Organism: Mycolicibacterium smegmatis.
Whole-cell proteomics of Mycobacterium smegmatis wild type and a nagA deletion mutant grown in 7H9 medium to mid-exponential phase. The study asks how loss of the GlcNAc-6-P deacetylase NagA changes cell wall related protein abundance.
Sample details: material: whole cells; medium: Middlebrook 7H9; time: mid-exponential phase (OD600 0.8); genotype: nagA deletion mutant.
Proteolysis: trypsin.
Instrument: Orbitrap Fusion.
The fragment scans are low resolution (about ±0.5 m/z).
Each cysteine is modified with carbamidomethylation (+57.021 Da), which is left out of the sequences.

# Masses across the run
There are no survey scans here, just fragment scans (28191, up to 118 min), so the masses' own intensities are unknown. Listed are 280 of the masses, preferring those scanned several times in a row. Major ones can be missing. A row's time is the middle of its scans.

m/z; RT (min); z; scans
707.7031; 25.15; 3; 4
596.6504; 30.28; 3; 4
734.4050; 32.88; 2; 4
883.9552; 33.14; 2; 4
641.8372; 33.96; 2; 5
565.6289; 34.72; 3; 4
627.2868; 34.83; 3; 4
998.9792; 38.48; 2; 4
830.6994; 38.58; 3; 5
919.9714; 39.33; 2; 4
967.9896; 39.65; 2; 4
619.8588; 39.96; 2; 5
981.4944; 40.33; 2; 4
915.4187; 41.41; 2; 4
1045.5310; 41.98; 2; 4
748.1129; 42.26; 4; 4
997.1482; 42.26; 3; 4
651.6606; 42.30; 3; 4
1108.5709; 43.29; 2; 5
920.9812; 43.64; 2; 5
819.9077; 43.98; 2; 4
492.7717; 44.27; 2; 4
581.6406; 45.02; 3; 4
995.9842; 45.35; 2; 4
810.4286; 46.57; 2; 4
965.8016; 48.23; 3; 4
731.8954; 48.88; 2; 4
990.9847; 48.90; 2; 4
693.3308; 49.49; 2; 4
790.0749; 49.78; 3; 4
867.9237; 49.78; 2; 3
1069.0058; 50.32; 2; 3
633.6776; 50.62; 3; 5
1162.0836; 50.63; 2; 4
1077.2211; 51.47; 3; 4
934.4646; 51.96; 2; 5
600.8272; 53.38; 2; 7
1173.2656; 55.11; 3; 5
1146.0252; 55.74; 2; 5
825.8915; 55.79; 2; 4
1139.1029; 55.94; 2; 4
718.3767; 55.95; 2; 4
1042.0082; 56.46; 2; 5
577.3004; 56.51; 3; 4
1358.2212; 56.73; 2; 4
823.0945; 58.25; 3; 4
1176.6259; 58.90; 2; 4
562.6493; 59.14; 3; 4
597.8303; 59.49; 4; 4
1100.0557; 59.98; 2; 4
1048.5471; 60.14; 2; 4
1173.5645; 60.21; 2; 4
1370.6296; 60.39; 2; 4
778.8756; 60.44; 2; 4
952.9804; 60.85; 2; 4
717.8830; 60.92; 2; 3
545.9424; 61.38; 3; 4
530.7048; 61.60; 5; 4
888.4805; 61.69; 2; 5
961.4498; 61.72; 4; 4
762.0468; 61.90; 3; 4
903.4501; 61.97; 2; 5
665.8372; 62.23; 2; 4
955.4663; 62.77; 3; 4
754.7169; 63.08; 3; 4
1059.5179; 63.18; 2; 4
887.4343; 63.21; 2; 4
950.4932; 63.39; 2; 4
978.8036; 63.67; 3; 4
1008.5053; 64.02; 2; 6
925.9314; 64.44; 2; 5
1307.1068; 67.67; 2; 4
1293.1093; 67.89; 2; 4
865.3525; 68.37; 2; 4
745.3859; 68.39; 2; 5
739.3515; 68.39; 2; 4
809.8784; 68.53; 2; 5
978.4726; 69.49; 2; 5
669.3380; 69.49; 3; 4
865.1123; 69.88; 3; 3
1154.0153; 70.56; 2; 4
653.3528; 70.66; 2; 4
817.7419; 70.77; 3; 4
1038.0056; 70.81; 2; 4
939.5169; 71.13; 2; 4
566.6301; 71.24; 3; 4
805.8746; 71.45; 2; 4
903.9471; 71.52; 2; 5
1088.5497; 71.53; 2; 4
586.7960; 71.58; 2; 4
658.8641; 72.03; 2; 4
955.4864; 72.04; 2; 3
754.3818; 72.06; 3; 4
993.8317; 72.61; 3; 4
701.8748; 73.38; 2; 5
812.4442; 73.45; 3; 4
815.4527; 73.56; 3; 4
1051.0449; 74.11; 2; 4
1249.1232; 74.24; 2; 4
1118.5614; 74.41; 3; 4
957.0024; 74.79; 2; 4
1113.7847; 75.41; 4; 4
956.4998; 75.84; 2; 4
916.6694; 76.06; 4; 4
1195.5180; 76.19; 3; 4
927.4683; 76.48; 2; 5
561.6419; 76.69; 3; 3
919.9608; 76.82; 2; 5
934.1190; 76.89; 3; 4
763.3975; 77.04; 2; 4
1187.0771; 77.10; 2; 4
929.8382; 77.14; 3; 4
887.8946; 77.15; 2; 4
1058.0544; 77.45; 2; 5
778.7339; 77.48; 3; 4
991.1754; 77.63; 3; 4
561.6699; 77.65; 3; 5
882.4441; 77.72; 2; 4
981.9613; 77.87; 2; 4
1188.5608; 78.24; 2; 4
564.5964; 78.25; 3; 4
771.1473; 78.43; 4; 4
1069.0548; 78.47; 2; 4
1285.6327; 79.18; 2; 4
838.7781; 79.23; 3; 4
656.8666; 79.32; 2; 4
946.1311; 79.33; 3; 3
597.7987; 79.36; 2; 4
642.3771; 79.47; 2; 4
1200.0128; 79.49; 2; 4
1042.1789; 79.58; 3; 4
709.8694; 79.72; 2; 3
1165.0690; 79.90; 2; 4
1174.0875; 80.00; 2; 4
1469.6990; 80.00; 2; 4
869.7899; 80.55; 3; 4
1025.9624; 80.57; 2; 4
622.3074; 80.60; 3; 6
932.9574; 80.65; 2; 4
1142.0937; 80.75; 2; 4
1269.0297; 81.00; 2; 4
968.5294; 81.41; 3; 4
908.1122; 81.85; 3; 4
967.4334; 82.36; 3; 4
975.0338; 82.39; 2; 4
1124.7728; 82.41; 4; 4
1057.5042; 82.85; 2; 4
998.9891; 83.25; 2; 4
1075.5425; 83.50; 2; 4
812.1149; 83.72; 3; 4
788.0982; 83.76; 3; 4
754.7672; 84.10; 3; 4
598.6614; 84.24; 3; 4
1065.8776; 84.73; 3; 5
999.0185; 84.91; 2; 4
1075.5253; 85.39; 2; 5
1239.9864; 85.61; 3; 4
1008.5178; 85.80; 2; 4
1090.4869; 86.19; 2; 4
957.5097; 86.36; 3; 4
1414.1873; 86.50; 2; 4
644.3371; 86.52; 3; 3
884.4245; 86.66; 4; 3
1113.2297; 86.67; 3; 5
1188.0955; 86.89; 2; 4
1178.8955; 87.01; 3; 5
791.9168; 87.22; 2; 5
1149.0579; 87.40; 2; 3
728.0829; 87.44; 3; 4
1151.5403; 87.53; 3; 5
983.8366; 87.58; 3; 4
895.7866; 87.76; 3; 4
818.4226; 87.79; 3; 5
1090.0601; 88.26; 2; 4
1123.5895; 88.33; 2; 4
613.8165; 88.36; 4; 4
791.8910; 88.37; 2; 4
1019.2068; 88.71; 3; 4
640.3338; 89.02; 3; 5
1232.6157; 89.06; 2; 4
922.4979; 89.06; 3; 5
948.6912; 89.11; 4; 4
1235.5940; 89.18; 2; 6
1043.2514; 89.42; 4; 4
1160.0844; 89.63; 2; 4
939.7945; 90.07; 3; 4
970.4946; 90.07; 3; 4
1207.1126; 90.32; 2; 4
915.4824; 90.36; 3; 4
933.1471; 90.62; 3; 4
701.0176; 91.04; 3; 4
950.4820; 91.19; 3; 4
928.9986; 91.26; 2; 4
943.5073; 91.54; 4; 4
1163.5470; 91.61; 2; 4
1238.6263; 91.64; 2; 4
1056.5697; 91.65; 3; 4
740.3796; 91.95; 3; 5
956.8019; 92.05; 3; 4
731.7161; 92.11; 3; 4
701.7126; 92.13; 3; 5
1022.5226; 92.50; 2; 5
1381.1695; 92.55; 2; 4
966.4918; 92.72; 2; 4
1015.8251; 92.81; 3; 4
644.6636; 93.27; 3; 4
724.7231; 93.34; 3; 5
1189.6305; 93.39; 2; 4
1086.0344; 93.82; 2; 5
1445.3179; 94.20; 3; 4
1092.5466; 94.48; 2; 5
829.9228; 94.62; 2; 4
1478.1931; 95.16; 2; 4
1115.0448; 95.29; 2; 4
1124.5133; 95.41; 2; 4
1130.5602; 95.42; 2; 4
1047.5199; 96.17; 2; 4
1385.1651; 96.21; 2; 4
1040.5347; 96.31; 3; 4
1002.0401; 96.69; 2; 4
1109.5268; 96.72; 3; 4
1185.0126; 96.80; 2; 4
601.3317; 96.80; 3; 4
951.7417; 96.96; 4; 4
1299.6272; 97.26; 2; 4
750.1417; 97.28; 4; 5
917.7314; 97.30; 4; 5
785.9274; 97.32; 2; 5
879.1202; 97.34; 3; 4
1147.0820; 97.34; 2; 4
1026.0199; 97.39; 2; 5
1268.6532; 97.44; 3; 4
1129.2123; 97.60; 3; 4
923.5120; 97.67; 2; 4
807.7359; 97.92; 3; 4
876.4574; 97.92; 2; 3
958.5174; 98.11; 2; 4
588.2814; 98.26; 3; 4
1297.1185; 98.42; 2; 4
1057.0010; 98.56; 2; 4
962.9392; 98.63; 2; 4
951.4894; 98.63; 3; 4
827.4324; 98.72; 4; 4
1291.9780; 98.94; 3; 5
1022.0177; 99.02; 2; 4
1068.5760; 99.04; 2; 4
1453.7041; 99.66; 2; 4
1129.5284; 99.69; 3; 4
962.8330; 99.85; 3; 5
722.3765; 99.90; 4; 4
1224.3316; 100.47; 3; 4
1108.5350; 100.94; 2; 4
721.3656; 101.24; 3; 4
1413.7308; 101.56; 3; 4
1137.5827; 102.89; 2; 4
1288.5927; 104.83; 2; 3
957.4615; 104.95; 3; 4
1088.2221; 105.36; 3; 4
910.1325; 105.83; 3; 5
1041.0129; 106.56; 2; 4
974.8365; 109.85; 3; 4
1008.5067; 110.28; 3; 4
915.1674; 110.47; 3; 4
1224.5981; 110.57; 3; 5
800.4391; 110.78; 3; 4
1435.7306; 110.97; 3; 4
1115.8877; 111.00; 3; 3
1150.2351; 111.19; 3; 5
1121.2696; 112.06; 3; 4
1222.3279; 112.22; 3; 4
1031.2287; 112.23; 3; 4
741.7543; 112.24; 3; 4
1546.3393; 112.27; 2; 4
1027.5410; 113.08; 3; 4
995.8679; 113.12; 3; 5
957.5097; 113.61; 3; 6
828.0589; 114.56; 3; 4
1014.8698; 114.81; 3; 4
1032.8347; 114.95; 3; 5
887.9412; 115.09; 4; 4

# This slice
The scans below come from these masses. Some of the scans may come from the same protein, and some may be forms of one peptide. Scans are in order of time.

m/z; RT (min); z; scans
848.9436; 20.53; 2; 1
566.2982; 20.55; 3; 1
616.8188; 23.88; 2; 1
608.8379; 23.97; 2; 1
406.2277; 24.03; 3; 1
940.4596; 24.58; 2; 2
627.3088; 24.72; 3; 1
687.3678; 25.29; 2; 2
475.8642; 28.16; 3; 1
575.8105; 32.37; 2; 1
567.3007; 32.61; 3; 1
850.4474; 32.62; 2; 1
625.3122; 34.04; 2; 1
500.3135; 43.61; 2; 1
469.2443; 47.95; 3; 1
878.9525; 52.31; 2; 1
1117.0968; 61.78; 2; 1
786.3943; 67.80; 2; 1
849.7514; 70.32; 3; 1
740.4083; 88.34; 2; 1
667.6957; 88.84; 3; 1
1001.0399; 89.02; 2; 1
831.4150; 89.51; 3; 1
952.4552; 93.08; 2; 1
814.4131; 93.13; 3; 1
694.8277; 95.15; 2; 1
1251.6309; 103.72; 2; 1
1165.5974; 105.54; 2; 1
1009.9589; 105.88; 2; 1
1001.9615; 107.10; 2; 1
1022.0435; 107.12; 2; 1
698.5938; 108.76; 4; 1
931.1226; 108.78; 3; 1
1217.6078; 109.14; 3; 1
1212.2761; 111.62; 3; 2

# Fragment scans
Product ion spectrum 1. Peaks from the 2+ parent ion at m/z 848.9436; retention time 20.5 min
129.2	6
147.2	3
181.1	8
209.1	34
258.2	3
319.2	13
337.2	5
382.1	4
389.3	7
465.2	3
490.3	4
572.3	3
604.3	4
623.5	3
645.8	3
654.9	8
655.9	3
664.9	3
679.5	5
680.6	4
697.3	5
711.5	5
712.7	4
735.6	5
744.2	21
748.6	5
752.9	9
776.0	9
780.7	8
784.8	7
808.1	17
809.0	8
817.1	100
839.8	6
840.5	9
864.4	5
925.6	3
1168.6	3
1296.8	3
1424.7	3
Peak labels: y1 = 147.2, y3 = 389.3, y4 = 490.3, y13(2+) = 780.7, b2 = 209.1, b3 = 337.2, b4 = 465.2, b7 = 864.4, b11(2+) = 654.9, b12(2+) = 711.5, b13(2+) = 776.0, y1-H2O = 129.2, y2-H2O = 258.2, y5-NH3 = 572.3, b3-H2O = 319.2, a2 = 181.1
Assignment: HAQKNERPM(+15.99)VTLEK, probability 0.99

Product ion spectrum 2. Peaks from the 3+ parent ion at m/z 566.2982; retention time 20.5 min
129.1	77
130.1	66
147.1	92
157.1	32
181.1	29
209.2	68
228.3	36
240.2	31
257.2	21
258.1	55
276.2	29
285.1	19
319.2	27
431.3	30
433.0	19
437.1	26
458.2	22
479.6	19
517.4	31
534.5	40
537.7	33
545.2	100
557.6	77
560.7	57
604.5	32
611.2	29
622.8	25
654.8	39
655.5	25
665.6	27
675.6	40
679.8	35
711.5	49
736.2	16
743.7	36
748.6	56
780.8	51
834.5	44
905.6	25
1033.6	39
The same neutral mass as scan 1, at another charge and at about the same time. Shared peaks include scan 1's b2, b11(2+), b12(2+), y1 and y13(2+).
Peak labels: y1 = 147.1, y2 = 276.2, y13(2+) = 780.8, b2 = 209.2, b7(2+) = 433.0, b10(2+) = 604.5, b11(2+) = 654.8, b12(2+) = 711.5, y1-H2O = 129.1, b3-H2O = 319.2, a2 = 181.1, b11(3+) or a4 = 437.1, y6 or y12-H2O(2+) = 736.2, parent-H2O(3+) = 560.7
Assignment: HAQKNERPM(+15.99)VTLEK, probability 0.99

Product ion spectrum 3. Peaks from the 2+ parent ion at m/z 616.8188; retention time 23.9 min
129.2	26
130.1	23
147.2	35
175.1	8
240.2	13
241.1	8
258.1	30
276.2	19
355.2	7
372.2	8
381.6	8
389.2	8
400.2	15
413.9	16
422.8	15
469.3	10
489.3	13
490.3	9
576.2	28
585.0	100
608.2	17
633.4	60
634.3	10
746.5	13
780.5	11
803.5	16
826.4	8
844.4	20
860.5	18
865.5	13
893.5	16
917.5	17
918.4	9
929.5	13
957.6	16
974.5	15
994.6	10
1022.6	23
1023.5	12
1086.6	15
Against scan 1, the neutral mass is about 464.25 Da lighter. Shared peaks include scan 1's y1 and y3. Shifted by that mass, divided by the ion's charge: that scan's b7 to 400.2 (b3 here), b11(2+) to 422.8 (b7(2+) here).
Peak labels: y1 = 147.2, y2 = 276.2, y3 = 389.2, b3 = 400.2, b7 = 844.4, b7(2+) = 422.8, b8 = 957.6, b9 = 1086.6, y1-H2O = 129.2, y2-H2O = 258.1, b7-H2O = 826.4, a4 = 469.3, a8 = 929.5, a3 or y3-NH3 = 372.2
Assignment: NERPM(+15.99)VTLEK, probability 0.99

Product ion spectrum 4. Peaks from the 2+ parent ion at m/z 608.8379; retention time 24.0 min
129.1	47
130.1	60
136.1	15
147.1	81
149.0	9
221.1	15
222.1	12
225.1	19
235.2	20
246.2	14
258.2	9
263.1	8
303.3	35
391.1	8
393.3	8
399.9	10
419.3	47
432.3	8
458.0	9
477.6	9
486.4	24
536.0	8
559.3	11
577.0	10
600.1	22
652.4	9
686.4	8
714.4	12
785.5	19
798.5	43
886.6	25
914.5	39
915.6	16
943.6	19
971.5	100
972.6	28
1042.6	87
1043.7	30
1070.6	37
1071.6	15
Peak labels: y1 = 147.1, y2 = 246.2, y3 = 303.3, y4 = 432.3, y8 = 798.5, y8(2+) = 399.9, y10(2+) = 559.3, b2 = 263.1, b3 = 419.3, b6 = 714.4, b7 = 785.5, b7(2+) = 393.3, b8 = 914.5, b8(2+) = 458.0, b9 = 971.5, b10 = 1070.6, b10(2+) = 536.0, y1-H2O = 129.1, y1-NH3 = 130.1, a2 = 235.2, a6 = 686.4, b9(2+) or y5-NH3 = 486.4, parent-H2O(2+) = 600.1, imm Y = 136.1, b8 isotope = 915.6, b9 isotope = 972.6, b10 isotope = 1071.6
Assignment: VYRPPTAEGVK, probability 0.99

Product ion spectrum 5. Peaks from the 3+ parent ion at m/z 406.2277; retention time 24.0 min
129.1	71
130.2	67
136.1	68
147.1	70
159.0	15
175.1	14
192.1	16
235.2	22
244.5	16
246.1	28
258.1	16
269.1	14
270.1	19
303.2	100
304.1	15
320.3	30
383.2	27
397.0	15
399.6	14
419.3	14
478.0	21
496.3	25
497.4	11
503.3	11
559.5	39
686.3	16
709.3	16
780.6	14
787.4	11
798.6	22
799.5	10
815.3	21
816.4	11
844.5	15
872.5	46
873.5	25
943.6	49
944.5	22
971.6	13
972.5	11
The same neutral mass as scan 4, in a different charge state and at about the same time. Recurring here: scan 4's b3, b9, y1, y2, y3, y8 and y10(2+).
Peak labels: y1 = 147.1, y2 = 246.1, y3 = 303.2, y5 = 503.3, y8 = 798.6, y10(2+) = 559.5, b3 = 419.3, b9 = 971.6, y1-H2O = 129.1, a2 = 235.2, imm Y = 136.1, y8 isotope = 799.5
Assignment: VYRPPTAEGVK, probability 0.99

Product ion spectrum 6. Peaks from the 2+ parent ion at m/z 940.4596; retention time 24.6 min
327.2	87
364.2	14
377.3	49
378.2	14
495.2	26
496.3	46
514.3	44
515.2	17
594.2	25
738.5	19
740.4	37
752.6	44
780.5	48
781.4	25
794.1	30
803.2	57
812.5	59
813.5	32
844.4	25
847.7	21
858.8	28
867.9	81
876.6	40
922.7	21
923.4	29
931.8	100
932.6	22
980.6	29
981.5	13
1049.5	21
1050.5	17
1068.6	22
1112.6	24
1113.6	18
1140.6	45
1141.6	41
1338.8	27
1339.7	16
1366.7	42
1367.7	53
Peak labels: y3 = 377.3, y4 = 514.3, y6 = 740.4, y9 = 1068.6, b3 = 327.2, b5 = 495.2, b8 = 812.5, b10 = 980.6, b11 = 1140.6, b13 = 1366.7, b14(2+) = 752.6, b15(2+) = 803.2, y4-H2O = 496.3, a11 = 1112.6, parent-H2O(2+) = 931.8, y3 isotope = 378.2, y4 isotope = 515.2, b8 isotope = 813.5, b10 isotope = 981.5
Assignment: GIRPAPGYPACPEHTEK, probability 0.99

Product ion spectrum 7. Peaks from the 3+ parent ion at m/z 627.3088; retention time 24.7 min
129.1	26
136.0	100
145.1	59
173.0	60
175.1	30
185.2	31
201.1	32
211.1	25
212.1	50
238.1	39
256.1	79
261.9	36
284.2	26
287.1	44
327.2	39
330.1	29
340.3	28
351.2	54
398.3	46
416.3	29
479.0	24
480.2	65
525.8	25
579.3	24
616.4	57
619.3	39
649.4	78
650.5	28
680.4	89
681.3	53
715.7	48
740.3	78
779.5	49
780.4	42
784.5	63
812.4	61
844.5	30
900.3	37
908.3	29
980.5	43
Same neutral mass as scan 6, at another charge and at about the same time. Shared peaks include scan 6's b3, b8, b10 and y6.
Peak labels: y6 = 740.3, y7 = 900.3, y10(2+) = 616.4, b3 = 327.2, b7 = 649.4, b8 = 812.4, b10 = 980.5, b12(2+) = 619.3, y1-H2O = 129.1, y9-H2O(2+) = 525.8, imm Y = 136.0, b7 isotope = 650.5
Assignment: GIRPAPGYPACPEHTEK, probability 0.90

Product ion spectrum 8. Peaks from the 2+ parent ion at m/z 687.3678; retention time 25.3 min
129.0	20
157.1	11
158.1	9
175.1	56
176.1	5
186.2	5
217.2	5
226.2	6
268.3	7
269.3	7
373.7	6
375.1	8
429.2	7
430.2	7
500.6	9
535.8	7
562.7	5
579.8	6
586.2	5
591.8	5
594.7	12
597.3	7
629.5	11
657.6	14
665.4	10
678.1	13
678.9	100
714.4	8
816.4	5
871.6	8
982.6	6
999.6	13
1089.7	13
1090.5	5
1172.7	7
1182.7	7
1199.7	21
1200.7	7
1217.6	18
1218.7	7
Peak labels: y1 = 175.1, y3 = 375.1, y9 = 1089.7, y10 = 1217.6, b5 = 629.5, b8 = 999.6, b8(2+) = 500.6, b10 = 1199.7, y1-H2O = 157.1, b2-NH3 = 268.3, b8-NH3 = 982.6, b10-NH3 = 1182.7, a1 = 129.0, y9 isotope = 1090.5, y10 isotope = 1218.7
Assignment: RKGWTLQEAER, probability 0.99

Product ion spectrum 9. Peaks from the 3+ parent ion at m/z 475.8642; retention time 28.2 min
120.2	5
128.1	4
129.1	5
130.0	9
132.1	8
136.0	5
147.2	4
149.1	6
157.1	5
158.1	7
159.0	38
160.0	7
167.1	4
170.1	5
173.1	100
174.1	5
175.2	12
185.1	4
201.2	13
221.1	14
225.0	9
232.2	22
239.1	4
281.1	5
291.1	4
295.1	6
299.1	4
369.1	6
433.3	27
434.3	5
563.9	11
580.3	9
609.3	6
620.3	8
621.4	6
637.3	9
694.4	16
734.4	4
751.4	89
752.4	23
Peak labels: none
Assignment: no reliable match

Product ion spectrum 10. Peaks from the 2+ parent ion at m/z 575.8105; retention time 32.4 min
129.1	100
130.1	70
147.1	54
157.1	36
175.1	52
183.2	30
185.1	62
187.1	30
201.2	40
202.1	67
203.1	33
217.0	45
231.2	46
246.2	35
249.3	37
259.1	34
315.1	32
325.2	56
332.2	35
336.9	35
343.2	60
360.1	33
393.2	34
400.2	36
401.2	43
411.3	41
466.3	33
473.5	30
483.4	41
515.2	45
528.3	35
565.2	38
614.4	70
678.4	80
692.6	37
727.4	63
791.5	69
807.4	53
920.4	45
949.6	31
Peak labels: y1 = 147.1, y2 = 246.2, y5 = 565.2, y6 = 678.4, y7 = 791.5, y9 = 949.6, b2 = 202.1, b3 = 259.1, b4 = 360.1, y1-H2O = 129.1, b2-NH3 = 185.1, a3 = 231.2
Assignment: SNGTIIM(+15.99)ATVK, probability 0.99

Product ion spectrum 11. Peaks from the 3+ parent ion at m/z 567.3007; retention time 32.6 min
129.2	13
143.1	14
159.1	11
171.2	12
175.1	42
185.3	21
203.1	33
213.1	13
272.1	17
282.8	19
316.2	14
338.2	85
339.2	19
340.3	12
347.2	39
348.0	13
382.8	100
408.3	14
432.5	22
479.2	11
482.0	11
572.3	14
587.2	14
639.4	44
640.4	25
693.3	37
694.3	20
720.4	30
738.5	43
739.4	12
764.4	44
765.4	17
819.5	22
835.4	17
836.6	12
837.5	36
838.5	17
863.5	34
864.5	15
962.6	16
Peak labels: y1 = 175.1, y2 = 338.2, y5 = 639.4, y6 = 738.5, y7 = 837.5, b6(2+) = 282.8, b7 = 693.3, b8 = 764.4, b8(2+) = 382.8, b9 = 863.5, b9(2+) = 432.5, b10 = 962.6, b10(2+) = 482.0, y6-H2O = 720.4, y7-H2O = 819.5, a1 = 129.2, a4 = 408.3, b7(2+) or b3-H2O = 347.2, b7 isotope = 694.3, y6 isotope = 739.4, b8 isotope = 765.4, y7 isotope = 838.5, b9 isotope = 864.5
Assignment: RHAAGAEAVVVSVDYR, probability 0.99

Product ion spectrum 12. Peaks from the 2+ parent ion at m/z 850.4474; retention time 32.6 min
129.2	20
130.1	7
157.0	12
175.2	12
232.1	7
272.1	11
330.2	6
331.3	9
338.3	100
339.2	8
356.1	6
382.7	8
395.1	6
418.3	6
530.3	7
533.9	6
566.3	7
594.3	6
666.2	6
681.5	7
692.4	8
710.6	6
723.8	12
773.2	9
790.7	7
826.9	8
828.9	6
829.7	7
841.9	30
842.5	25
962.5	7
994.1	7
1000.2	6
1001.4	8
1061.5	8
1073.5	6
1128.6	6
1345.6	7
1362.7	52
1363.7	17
The same neutral mass as scan 11, at another charge and at about the same time. Recurring here: scan 11's b8(2+), b10, y1 and y2.
Peak labels: y1 = 175.2, y2 = 338.3, b8(2+) = 382.7, b10 = 962.5, b11 = 1061.5, b14 = 1362.7, y1-H2O = 157.0, b4-H2O = 418.3, b14-NH3 = 1345.6, a1 = 129.2, b14 isotope = 1363.7
Assignment: RHAAGAEAVVVSVDYR, probability 0.90

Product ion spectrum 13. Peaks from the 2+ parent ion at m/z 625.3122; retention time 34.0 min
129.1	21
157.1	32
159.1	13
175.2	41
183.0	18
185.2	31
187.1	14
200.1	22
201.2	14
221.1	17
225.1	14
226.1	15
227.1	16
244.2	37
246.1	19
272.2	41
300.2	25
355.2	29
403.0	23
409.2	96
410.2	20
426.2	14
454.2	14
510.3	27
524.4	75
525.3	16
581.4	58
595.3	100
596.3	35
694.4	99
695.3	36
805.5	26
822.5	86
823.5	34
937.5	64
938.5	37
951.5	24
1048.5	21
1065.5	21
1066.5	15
Peak labels: y1 = 175.2, y2 = 246.1, y3 = 409.2, y4 = 524.4, y5 = 595.3, y6 = 694.4, y7 = 822.5, y8 = 937.5, y9 = 1065.5, b2 = 185.2, y7-NH3 = 805.5, y9-NH3 = 1048.5, a2 or y1-H2O = 157.1, y4 isotope = 525.3, y5 isotope = 596.3, y6 isotope = 695.3, y7 isotope = 823.5, y8 isotope = 938.5, y9 isotope = 1066.5
Assignment: LAQDQVADYAR, probability 0.99

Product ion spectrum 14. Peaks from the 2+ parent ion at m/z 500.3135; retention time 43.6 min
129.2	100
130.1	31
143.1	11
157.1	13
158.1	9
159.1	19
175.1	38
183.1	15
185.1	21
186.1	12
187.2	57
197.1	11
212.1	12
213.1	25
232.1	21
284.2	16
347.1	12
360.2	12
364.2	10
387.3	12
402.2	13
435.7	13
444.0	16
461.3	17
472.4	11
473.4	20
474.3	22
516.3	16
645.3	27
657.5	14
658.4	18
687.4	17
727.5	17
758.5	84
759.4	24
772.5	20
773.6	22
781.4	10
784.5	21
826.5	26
Peak labels: y1 = 175.1, y3 = 387.3, y4 = 516.3, y5 = 645.3, y6 = 758.5, y7(2+) = 444.0, y1-H2O = 157.1, y6 isotope = 759.4
Assignment: LKLEEVLR, probability 0.99

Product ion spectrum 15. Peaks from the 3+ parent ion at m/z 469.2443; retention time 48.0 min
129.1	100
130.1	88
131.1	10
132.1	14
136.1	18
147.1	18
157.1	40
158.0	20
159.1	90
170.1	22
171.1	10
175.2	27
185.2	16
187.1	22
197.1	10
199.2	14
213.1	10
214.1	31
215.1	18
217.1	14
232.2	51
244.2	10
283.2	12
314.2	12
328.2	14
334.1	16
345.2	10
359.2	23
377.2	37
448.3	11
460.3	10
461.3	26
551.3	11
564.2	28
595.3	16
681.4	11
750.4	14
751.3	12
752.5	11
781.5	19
Peak labels: y1 = 175.2, y4(2+) = 283.2, b2 = 185.2, b6(2+) = 328.2, y2-NH3 = 314.2, a2 or y1-H2O = 157.1, imm Y = 136.1
Assignment: LAQDQVADYARR, probability 0.35; alternatively something unlisted, probability 0.65

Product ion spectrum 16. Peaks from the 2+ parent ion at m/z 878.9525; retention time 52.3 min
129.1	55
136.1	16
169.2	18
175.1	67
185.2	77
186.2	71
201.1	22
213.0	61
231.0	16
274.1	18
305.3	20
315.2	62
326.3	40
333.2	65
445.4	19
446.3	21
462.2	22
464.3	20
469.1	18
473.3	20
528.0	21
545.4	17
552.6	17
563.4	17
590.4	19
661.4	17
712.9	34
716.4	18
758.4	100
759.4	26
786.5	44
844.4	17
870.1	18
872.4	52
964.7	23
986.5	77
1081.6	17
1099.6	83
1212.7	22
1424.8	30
Peak labels: y1 = 175.1, y4 = 446.3, y6 = 590.4, y7 = 661.4, y8 = 758.4, y9 = 872.4, y10 = 986.5, y11 = 1099.6, y12 = 1212.7, y14 = 1424.8, y14(2+) = 712.9, y15(2+) = 786.5, b3 = 333.2, b5 = 545.4, y11-H2O = 1081.6, b2-NH3 = 169.2, b3-H2O = 315.2, a3 = 305.3, parent-H2O(2+) = 870.1, y8 isotope = 759.4
Assignment: GKFPDILNNPASGEAAR, probability 0.99

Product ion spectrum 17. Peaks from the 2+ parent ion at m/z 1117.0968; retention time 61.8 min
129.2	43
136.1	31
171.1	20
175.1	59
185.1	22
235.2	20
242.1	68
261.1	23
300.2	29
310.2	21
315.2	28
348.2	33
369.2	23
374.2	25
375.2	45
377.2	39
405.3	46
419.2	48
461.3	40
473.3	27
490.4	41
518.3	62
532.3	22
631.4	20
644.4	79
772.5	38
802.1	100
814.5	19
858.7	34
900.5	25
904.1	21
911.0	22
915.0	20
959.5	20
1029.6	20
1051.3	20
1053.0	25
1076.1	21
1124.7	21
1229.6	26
Peak labels: y1 = 175.1, y3 = 375.2, y6 = 644.4, y7 = 772.5, y8 = 900.5, y9 = 1029.6, y11 = 1229.6, y14(2+) = 802.1, y15(2+) = 858.7, y16(2+) = 915.0, b2 = 171.1, b3 = 242.1, b4 = 405.3, b5 = 518.3, b6 = 631.4, y4-NH3 = 473.3, a4 = 377.2, y4 or a5 = 490.4, imm Y = 136.1
Assignment: AVAYLLPYIEAEKKPGDAER, probability 0.99

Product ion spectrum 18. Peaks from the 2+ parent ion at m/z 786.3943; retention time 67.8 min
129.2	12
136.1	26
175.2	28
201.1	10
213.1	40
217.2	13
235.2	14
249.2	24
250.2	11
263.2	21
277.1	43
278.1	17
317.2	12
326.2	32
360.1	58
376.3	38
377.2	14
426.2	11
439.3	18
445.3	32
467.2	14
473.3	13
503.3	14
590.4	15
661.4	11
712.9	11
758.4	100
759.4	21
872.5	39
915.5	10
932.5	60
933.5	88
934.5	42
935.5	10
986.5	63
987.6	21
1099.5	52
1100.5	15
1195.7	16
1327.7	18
Against scan 16, the neutral mass is about 185.12 Da lighter. The peaks in common include scan 16's y1, y6, y7, y8, y9, y10, y11 and y14(2+). Shifted by that mass: scan 16's b5 to 360.1 (b3 here).
Peak labels: y1 = 175.2, y3 = 317.2, y5 = 503.3, y6 = 590.4, y7 = 661.4, y8 = 758.4, y9 = 872.5, y10 = 986.5, y11 = 1099.5, y13 = 1327.7, y14(2+) = 712.9, b3 = 360.1, b4 = 473.3, y12-NH3 = 1195.7, a2 = 217.2, a4 = 445.3, y8 isotope = 759.4, y10 isotope = 987.6, y11 isotope = 1100.5
Assignment: FPDILNNPASGEAAR, probability 0.99

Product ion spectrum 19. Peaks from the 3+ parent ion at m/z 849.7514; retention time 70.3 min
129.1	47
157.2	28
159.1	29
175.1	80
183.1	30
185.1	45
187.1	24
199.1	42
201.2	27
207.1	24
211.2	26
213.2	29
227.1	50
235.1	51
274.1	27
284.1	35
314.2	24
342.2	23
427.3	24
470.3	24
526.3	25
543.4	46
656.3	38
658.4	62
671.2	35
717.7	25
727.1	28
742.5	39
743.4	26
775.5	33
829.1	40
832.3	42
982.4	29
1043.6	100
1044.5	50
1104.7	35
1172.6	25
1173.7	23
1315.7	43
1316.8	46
Peak labels: y1 = 175.1, y15(2+) = 832.3, b4 = 427.3, b10 = 1172.6, y1-H2O = 157.2, y3-NH3 = 342.2, b2-H2O = 211.2, a2 = 201.2, b10 isotope = 1173.7
Assignment: LDTPDLQTCQIEAPFASAETIAR, probability 0.60; alternatively something unlisted, probability 0.40

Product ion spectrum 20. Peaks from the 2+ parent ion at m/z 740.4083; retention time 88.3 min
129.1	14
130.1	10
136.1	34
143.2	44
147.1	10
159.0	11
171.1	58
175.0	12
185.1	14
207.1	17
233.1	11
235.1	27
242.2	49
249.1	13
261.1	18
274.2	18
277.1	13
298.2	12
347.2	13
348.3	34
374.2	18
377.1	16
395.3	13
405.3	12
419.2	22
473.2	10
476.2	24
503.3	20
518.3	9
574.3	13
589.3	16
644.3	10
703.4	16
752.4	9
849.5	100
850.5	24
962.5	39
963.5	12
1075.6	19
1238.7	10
Against scan 17, the neutral mass is about 753.38 Da lighter. Recurring here: that scan's b2, b3, b4 and b5. Moved by the same mass: scan 17's y8 to 147.1 (y1 here), y11 to 476.2 (y4 here).
Peak labels: y1 = 147.1, y3 = 347.2, y4 = 476.2, y5 = 589.3, y6 = 752.4, y7 = 849.5, y8 = 962.5, y9 = 1075.6, y10 = 1238.7, b2 = 171.1, b3 = 242.2, b4 = 405.3, b5 = 518.3, y1-H2O = 129.1, a2 = 143.2, a4 or y6(2+) = 377.1, imm Y = 136.1, y7 isotope = 850.5, y8 isotope = 963.5
Assignment: AVAYLLPYIEAEK, probability 0.99

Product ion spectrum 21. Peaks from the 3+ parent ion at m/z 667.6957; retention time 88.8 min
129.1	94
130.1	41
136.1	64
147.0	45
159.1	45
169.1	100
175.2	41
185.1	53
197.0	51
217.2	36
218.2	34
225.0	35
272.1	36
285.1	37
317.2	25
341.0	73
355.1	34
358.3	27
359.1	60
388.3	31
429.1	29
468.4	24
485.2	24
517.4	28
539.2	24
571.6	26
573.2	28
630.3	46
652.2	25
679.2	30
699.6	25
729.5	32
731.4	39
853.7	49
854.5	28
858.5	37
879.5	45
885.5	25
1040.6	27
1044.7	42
Peak labels: y1 = 147.0, y3 = 317.2, y4 = 388.3, y5 = 517.4, y7 = 729.5, y8 = 858.5, y9 = 1044.7, y13(2+) = 731.4, y15(2+) = 853.7, b2 = 197.0, y1-H2O = 129.1, a2 = 169.1, y6 or y11(2+) = 630.3, imm W = 159.1
Assignment: VPVMIDSSKWEVIEAGLK, probability 0.99

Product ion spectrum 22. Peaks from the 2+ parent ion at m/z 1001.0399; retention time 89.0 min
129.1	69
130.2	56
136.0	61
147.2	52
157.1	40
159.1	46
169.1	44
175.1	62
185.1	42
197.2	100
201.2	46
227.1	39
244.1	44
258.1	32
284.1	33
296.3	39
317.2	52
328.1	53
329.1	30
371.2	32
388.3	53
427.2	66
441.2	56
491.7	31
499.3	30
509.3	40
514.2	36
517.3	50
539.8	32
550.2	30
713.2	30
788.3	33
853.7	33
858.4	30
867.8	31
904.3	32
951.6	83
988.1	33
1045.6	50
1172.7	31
The same neutral mass as scan 21, at another charge and at about the same time. Recurring here: scan 21's b2, y1, y3, y4, y5, y8 and y15(2+).
Peak labels: y1 = 147.2, y3 = 317.2, y4 = 388.3, y5 = 517.3, y8 = 858.4, y10 = 1172.7, y15(2+) = 853.7, y17(2+) = 951.6, b2 = 197.2, b3 = 296.3, b4 = 427.2, y1-H2O = 129.1, y5-H2O = 499.3, a2 = 169.1, imm W = 159.1
Assignment: VPVMIDSSKWEVIEAGLK, probability 0.99

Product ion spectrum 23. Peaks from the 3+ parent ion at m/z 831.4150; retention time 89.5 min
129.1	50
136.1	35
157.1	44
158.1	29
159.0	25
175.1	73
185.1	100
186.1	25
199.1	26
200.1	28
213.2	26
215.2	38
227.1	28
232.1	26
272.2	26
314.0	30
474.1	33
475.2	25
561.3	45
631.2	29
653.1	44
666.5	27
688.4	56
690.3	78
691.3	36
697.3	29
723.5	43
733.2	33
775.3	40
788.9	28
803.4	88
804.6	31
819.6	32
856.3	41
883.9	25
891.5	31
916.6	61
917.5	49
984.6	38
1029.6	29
Peak labels: y1 = 175.1, y4 = 474.1, y5 = 561.3, y6 = 690.3, y7 = 803.4, y8 = 916.6, y9 = 1029.6, y13(2+) = 733.2, b2 = 185.1, b3 = 314.0, b7 = 775.3, b11(2+) = 653.1, b14(2+) = 788.9, y2-H2O = 272.2, a2 or y1-H2O = 157.1, imm Y = 136.1, y6 isotope = 691.3, y7 isotope = 804.6
Assignment: IAEFKADHDDYSAILLESLADR, probability 0.99

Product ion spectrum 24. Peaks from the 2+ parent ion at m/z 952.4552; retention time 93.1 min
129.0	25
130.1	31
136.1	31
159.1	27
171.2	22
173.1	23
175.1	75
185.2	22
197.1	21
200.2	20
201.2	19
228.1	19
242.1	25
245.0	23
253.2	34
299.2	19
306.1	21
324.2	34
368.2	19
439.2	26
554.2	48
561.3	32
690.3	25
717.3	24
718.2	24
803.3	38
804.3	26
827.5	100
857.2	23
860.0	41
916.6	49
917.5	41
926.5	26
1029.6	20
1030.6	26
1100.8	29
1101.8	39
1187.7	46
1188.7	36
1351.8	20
Compared with scan 23, the neutral mass is about 588.33 Da lighter. Recurring here: scan 23's y1, y5, y6, y7, y8 and y9.
Peak labels: y1 = 175.1, y5 = 561.3, y6 = 690.3, y7 = 803.3, y8 = 916.6, y9 = 1029.6, y10 = 1100.8, y11 = 1187.7, b3 = 324.2, b4 = 439.2, b5 = 554.2, b6 = 717.3, b7 = 804.3, b3-H2O = 306.1, a2 = 159.1, imm Y = 136.1, y11 isotope = 1188.7
Assignment: ADHDDYSAILLESLADR, probability 0.99

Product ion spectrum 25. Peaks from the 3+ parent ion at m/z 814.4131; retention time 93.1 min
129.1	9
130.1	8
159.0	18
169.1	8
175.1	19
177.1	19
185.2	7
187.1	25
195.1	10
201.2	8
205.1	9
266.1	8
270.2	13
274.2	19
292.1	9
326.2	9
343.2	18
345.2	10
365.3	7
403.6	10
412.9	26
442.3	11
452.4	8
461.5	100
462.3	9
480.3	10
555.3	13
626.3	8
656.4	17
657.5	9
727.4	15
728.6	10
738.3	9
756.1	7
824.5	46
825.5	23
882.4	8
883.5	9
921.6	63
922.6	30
Peak labels: y1 = 175.1, y3 = 343.2, y4 = 442.3, y5 = 555.3, y6 = 656.4, y7 = 727.4, y8 = 824.5, y8(2+) = 412.9, y9 = 921.6, y9(2+) = 461.5, b2 = 205.1, b3 = 292.1, y3-NH3 = 326.2, y9-H2O(2+) = 452.4, b2-H2O = 187.1, b3-H2O = 274.2, b4-H2O = 345.2, a2 = 177.1, imm W = 159.0, y6 isotope = 657.5, y8 isotope = 825.5, y9 isotope = 922.6
Assignment: GFSAWYAGHVDLTDPPATLVPAR, probability 0.99

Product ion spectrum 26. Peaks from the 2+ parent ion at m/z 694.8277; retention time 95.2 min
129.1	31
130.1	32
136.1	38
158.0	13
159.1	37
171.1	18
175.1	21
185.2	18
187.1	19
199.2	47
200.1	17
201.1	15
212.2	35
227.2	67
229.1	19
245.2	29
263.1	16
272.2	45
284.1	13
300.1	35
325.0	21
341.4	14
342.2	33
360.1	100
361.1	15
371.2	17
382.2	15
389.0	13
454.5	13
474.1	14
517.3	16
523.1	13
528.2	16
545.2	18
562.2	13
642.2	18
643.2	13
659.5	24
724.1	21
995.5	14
Peak labels: y2 = 263.1, y3 = 360.1, y4 = 474.1, b2 = 300.1, b3 = 371.2, y2-H2O = 245.2, y3-H2O = 342.2, a2 = 272.2, imm Y = 136.1, y3 isotope = 361.1
Assignment: WLAPNLGYNPED, probability 0.90

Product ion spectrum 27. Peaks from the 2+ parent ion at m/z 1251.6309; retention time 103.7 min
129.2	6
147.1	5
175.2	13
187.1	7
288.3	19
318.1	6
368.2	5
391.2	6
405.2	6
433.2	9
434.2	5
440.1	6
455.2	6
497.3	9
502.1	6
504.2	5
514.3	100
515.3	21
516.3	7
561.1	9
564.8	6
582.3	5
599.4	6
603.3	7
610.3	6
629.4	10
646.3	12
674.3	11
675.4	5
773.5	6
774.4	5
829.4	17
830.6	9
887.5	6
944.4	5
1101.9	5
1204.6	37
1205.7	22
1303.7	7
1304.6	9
Peak labels: y1 = 175.2, y2 = 288.3, y4 = 514.3, y5 = 629.4, y7 = 829.4, y8 = 944.4, y10 = 1204.6, y11 = 1303.7, b2 = 129.2, b5 = 504.2, b6 = 561.1, b7 = 674.3, b8 = 773.5, b9 = 887.5, y4-NH3 = 497.3, a7 = 646.3, y4 isotope = 515.3, b7 isotope = 675.4, y10 isotope = 1205.7
Assignment: AGLDM(+15.99)GIVNAGALVPYDSIDPELR, probability 0.99

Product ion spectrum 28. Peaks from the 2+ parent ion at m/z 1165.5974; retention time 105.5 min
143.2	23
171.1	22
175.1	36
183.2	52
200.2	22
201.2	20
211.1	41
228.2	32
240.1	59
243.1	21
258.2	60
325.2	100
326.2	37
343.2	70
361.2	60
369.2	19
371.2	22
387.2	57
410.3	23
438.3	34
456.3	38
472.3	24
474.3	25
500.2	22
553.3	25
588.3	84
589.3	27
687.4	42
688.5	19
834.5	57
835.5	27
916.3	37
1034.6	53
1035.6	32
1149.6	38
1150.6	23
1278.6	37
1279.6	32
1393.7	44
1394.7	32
Peak labels: y1 = 175.1, y3 = 361.2, y4 = 474.3, y5 = 588.3, y6 = 687.4, y7 = 834.5, y9 = 1034.6, y10 = 1149.6, y11 = 1278.6, y12 = 1393.7, y16(2+) = 916.3, b3 = 258.2, b4 = 371.2, b5 = 500.2, y4-H2O = 456.3, b2-H2O = 183.2, b3-H2O = 240.1, a5 = 472.3, a4 or y3-H2O = 343.2, y5 isotope = 589.3, y6 isotope = 688.5, y7 isotope = 835.5, y9 isotope = 1035.6, y10 isotope = 1150.6, y11 isotope = 1279.6, y12 isotope = 1394.7
Assignment: LSGLEPLNIDEDSLFVNIGER, probability 0.99

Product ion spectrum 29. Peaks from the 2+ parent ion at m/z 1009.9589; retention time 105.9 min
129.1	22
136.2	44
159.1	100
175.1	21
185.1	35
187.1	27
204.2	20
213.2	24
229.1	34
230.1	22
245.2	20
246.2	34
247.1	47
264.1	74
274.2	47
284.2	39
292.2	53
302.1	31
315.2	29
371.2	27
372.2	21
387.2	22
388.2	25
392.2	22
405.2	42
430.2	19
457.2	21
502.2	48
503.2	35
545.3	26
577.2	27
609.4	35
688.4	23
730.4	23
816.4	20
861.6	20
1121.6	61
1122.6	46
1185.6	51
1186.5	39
Peak labels: y4 = 609.4, y9 = 1185.6, b2 = 292.2, b3 = 405.2, y1-H2O = 129.1, b2-H2O = 274.2, b3-H2O = 387.2, b3-NH3 = 388.2, b4-H2O = 502.2, b5-H2O = 688.4, b6-H2O = 816.4, a2 = 264.1, imm Y = 136.2, imm W = 159.1, y9 isotope = 1186.5
Assignment: QYIDWQPFFNAWEM(+15.99)K, probability 0.90

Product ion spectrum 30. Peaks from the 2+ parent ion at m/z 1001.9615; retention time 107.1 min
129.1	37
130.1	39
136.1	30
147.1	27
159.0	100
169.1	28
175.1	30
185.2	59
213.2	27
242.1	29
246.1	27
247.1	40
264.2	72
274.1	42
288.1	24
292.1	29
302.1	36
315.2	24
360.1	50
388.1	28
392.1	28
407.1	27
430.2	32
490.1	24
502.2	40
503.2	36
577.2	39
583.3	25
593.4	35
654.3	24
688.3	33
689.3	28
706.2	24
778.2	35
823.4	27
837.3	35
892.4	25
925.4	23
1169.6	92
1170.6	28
Relative to scan 29, the neutral mass is about 15.99 Da lighter. The peaks in common include scan 29's b2. Moved by the same mass: scan 29's y4 to 593.4, y9 to 1169.6.
Peak labels: y1 = 147.1, y3 = 407.1, y4 = 593.4, y6 = 778.2, y7 = 925.4, y9 = 1169.6, b2 = 292.1, b5 = 706.2, y1-H2O = 129.1, b2-H2O = 274.1, b3-NH3 = 388.1, b4-H2O = 502.2, b5-H2O = 688.3, a2 = 264.2, imm Y = 136.1, imm W = 159.0, y9 isotope = 1170.6
Assignment: QYIDWQPFFNAWEMK, probability 0.99

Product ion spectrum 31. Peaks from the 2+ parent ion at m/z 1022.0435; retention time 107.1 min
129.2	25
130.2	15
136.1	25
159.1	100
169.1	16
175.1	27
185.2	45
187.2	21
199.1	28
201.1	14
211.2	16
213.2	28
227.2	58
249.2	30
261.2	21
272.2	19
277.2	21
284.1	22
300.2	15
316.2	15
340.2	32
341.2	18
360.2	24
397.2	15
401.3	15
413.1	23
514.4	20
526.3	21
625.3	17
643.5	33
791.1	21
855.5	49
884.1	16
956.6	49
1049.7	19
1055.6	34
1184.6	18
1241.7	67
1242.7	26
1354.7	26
Peak labels: y1 = 175.1, y3 = 401.3, y4 = 514.4, y5 = 643.5, y7 = 855.5, y8 = 956.6, y9 = 1055.6, y10 = 1184.6, y11 = 1241.7, y12 = 1354.7, y14(2+) = 791.1, y15(2+) = 884.1, b2 = 277.2, a2 = 249.2, imm Y = 136.1, imm W = 159.1, y11 isotope = 1242.7
Assignment: LYWPELGEVTPDELILR, probability 0.99

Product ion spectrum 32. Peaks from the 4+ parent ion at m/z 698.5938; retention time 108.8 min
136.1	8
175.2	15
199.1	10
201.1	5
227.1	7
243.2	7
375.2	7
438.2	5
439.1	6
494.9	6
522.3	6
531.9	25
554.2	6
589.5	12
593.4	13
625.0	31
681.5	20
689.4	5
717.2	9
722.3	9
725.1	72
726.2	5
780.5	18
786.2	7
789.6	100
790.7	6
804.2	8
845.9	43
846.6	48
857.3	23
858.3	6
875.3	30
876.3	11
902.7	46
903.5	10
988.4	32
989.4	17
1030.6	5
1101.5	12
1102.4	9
Relative to scan 24, this peptide measures about 887.45 Da heavier. The peaks in common include that scan's b4, b5, b6, b7 and y1.
Peak labels: y1 = 175.2, y3 = 375.2, y4 = 522.3, y5 = 593.4, y6 = 722.3, y9(2+) = 531.9, y10(2+) = 589.5, y11(2+) = 625.0, y12(2+) = 681.5, y13(2+) = 725.1, y14(2+) = 789.6, y15(2+) = 845.9, y16(2+) = 902.7, b4 = 439.1, b5 = 554.2, b6 = 717.2, b7 = 804.2, b8 = 875.3, b8(2+) = 438.2, b9 = 988.4, b9(2+) = 494.9, b10 = 1101.5, y14-H2O(2+) = 780.5, b7-H2O = 786.2, b8-H2O = 857.3, imm Y = 136.1, b8-H2O isotope = 858.3, b8 isotope = 876.3, b9 isotope = 989.4, b10 isotope = 1102.4
Assignment: ADHDDYSAILLESLADRLAEAFAER, probability 0.99

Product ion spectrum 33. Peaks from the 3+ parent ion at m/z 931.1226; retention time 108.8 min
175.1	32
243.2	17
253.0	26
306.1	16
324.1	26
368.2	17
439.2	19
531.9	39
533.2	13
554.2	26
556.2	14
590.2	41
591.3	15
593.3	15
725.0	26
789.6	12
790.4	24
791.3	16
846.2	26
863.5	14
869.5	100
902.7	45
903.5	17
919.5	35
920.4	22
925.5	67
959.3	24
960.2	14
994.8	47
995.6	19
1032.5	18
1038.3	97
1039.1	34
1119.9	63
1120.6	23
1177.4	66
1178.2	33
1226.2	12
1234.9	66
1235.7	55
The same neutral mass as scan 32, in a different charge state and at about the same time. Recurring here: scan 32's b5, y1, y5, y9(2+), y13(2+), y14(2+), y15(2+) and y16(2+).
Peak labels: y1 = 175.1, y5 = 593.3, y9(2+) = 531.9, y13(2+) = 725.0, y14(2+) = 789.6, y15(2+) = 846.2, y16(2+) = 902.7, y17(2+) = 959.3, y18(2+) = 994.8, y19(2+) = 1038.3, y20(2+) = 1119.9, y22(2+) = 1234.9, y23(3+) = 869.5, b3 = 324.1, b4 = 439.2, b5 = 554.2, b3-H2O = 306.1, y21(2+) or y10 = 1177.4
Assignment: ADHDDYSAILLESLADRLAEAFAER, probability 0.99

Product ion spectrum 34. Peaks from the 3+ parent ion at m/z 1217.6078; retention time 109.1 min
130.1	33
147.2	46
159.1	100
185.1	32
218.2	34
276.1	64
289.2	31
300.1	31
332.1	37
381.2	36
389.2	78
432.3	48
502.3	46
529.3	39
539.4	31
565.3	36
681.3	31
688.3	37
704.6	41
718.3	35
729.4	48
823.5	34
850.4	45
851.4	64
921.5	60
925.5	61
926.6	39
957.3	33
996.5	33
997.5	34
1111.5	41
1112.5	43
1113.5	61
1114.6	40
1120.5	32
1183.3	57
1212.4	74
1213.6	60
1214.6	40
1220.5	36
Peak labels: y1 = 147.2, y4 = 432.3, y7 = 729.4, y9 = 925.5, y10 = 996.5, y11 = 1111.5, b2 = 276.1, b3 = 389.2, b4 = 502.3, b5 = 688.3, b6 = 851.4, b9 = 1120.5, b19(2+) = 1113.5, imm W = 159.1, y9 isotope = 926.6
Assignment: M(+15.99)QLLWYPATTWDTSLPSFAENADAPVLAIDAVK, probability 0.90

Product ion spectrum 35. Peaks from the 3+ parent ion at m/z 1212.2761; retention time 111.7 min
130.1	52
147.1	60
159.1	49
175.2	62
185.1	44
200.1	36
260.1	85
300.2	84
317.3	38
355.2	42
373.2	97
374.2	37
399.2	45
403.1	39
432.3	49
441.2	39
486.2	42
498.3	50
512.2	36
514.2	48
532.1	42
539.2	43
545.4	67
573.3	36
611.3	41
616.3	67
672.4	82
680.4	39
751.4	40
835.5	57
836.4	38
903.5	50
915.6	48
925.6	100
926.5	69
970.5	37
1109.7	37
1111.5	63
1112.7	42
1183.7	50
Compared with scan 34, this peptide measures about 16.00 Da lighter. Shared peaks include scan 34's y1, y4, y9 and y11. Moved by the same mass: scan 34's b2 to 260.1, b3 to 373.2, b4 to 486.2, b5 to 672.4, b6 to 835.5.
Peak labels: y1 = 147.1, y3 = 317.3, y4 = 432.3, y5 = 545.4, y6 = 616.3, y9 = 925.6, y11 = 1111.5, b2 = 260.1, b3 = 373.2, b4 = 486.2, b5 = 672.4, b6 = 835.5, b3-H2O = 355.2, imm W = 159.1, b6 isotope = 836.4, y9 isotope = 926.5
Assignment: MQLLWYPATTWDTSLPSFAENADAPVLAIDAVK, probability 0.90

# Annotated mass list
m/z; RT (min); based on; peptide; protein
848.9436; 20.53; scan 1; HAQKNERPM(+15.99)VTLEK; metH
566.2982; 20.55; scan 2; HAQKNERPM(+15.99)VTLEK; metH
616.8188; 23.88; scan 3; NERPM(+15.99)VTLEK; metH
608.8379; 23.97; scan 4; VYRPPTAEGVK; Lipase LipH (I7G175)
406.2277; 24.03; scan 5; VYRPPTAEGVK; Lipase LipH (I7G175)
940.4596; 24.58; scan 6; GIRPAPGYPACPEHTEK; metH
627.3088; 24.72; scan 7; GIRPAPGYPACPEHTEK; metH
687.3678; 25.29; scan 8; RKGWTLQEAER; metH
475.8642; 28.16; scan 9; unlabelled; -
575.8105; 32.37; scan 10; SNGTIIM(+15.99)ATVK; metH
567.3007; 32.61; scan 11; RHAAGAEAVVVSVDYR; Lipase LipH (I7G175)
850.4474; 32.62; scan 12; RHAAGAEAVVVSVDYR; Lipase LipH (I7G175)
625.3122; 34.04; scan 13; LAQDQVADYAR; metH
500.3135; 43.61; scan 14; LKLEEVLR; Conserved hypothetical alanine rich protein (I7F4G7)
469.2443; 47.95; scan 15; LAQDQVADYARR (only a guess); metH, if the peptide is right
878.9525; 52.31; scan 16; GKFPDILNNPASGEAAR; metH
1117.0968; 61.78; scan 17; AVAYLLPYIEAEKKPGDAER; metH
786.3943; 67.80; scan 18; FPDILNNPASGEAAR; metH
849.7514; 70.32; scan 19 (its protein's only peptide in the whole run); LDTPDLQTCQIEAPFASAETIAR (uncertain); Glucose-methanol-choline oxidoreductase (I7F556), if the peptide is right (rests on one peptide)
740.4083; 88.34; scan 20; AVAYLLPYIEAEK; metH
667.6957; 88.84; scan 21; VPVMIDSSKWEVIEAGLK; metH
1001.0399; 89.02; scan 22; VPVMIDSSKWEVIEAGLK; metH
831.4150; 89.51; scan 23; IAEFKADHDDYSAILLESLADR; metH
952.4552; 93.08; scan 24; ADHDDYSAILLESLADR; metH
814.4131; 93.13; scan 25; GFSAWYAGHVDLTDPPATLVPAR; Lipase LipH (I7G175)
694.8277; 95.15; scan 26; WLAPNLGYNPED; metH
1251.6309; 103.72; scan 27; AGLDM(+15.99)GIVNAGALVPYDSIDPELR; metH
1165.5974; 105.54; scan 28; LSGLEPLNIDEDSLFVNIGER; metH
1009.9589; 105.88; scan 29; QYIDWQPFFNAWEM(+15.99)K; metH
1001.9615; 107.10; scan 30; QYIDWQPFFNAWEMK; metH
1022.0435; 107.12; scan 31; LYWPELGEVTPDELILR; Glutamate--cysteine ligase, GCS2 (I7GG86)
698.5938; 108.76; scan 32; ADHDDYSAILLESLADRLAEAFAER; metH
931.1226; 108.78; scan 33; ADHDDYSAILLESLADRLAEAFAER; metH
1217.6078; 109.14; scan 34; M(+15.99)QLLWYPATTWDTSLPSFAENADAPVLAIDAVK; Lipase LipH (I7G175)
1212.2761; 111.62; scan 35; MQLLWYPATTWDTSLPSFAENADAPVLAIDAVK; Lipase LipH (I7G175)

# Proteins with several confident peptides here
- Scans 1, 2, 3, 6, 7, 8, 10, 13, 16, 17, 18, 20, 21, 22, 23, 24, 26, 27, 28, 29, 30, 32 and 33: 18 peptides of Methionine synthase (metH, A0QZX6). These scans cover residues 353-373, 440-457, 601-624, 741-771, 910-923, 960-991, 1091-1120, 1150-1166 and 1213-1246 of its 1246 residues. Scan 15 may belong here too.
- Scans 4, 5, 11, 12, 25, 34 and 35: 4 peptides of Lipase LipH (MSMEI_2983, I7G175). These scans cover residues 68-78, 104-119 and 183-238 of its 315 residues.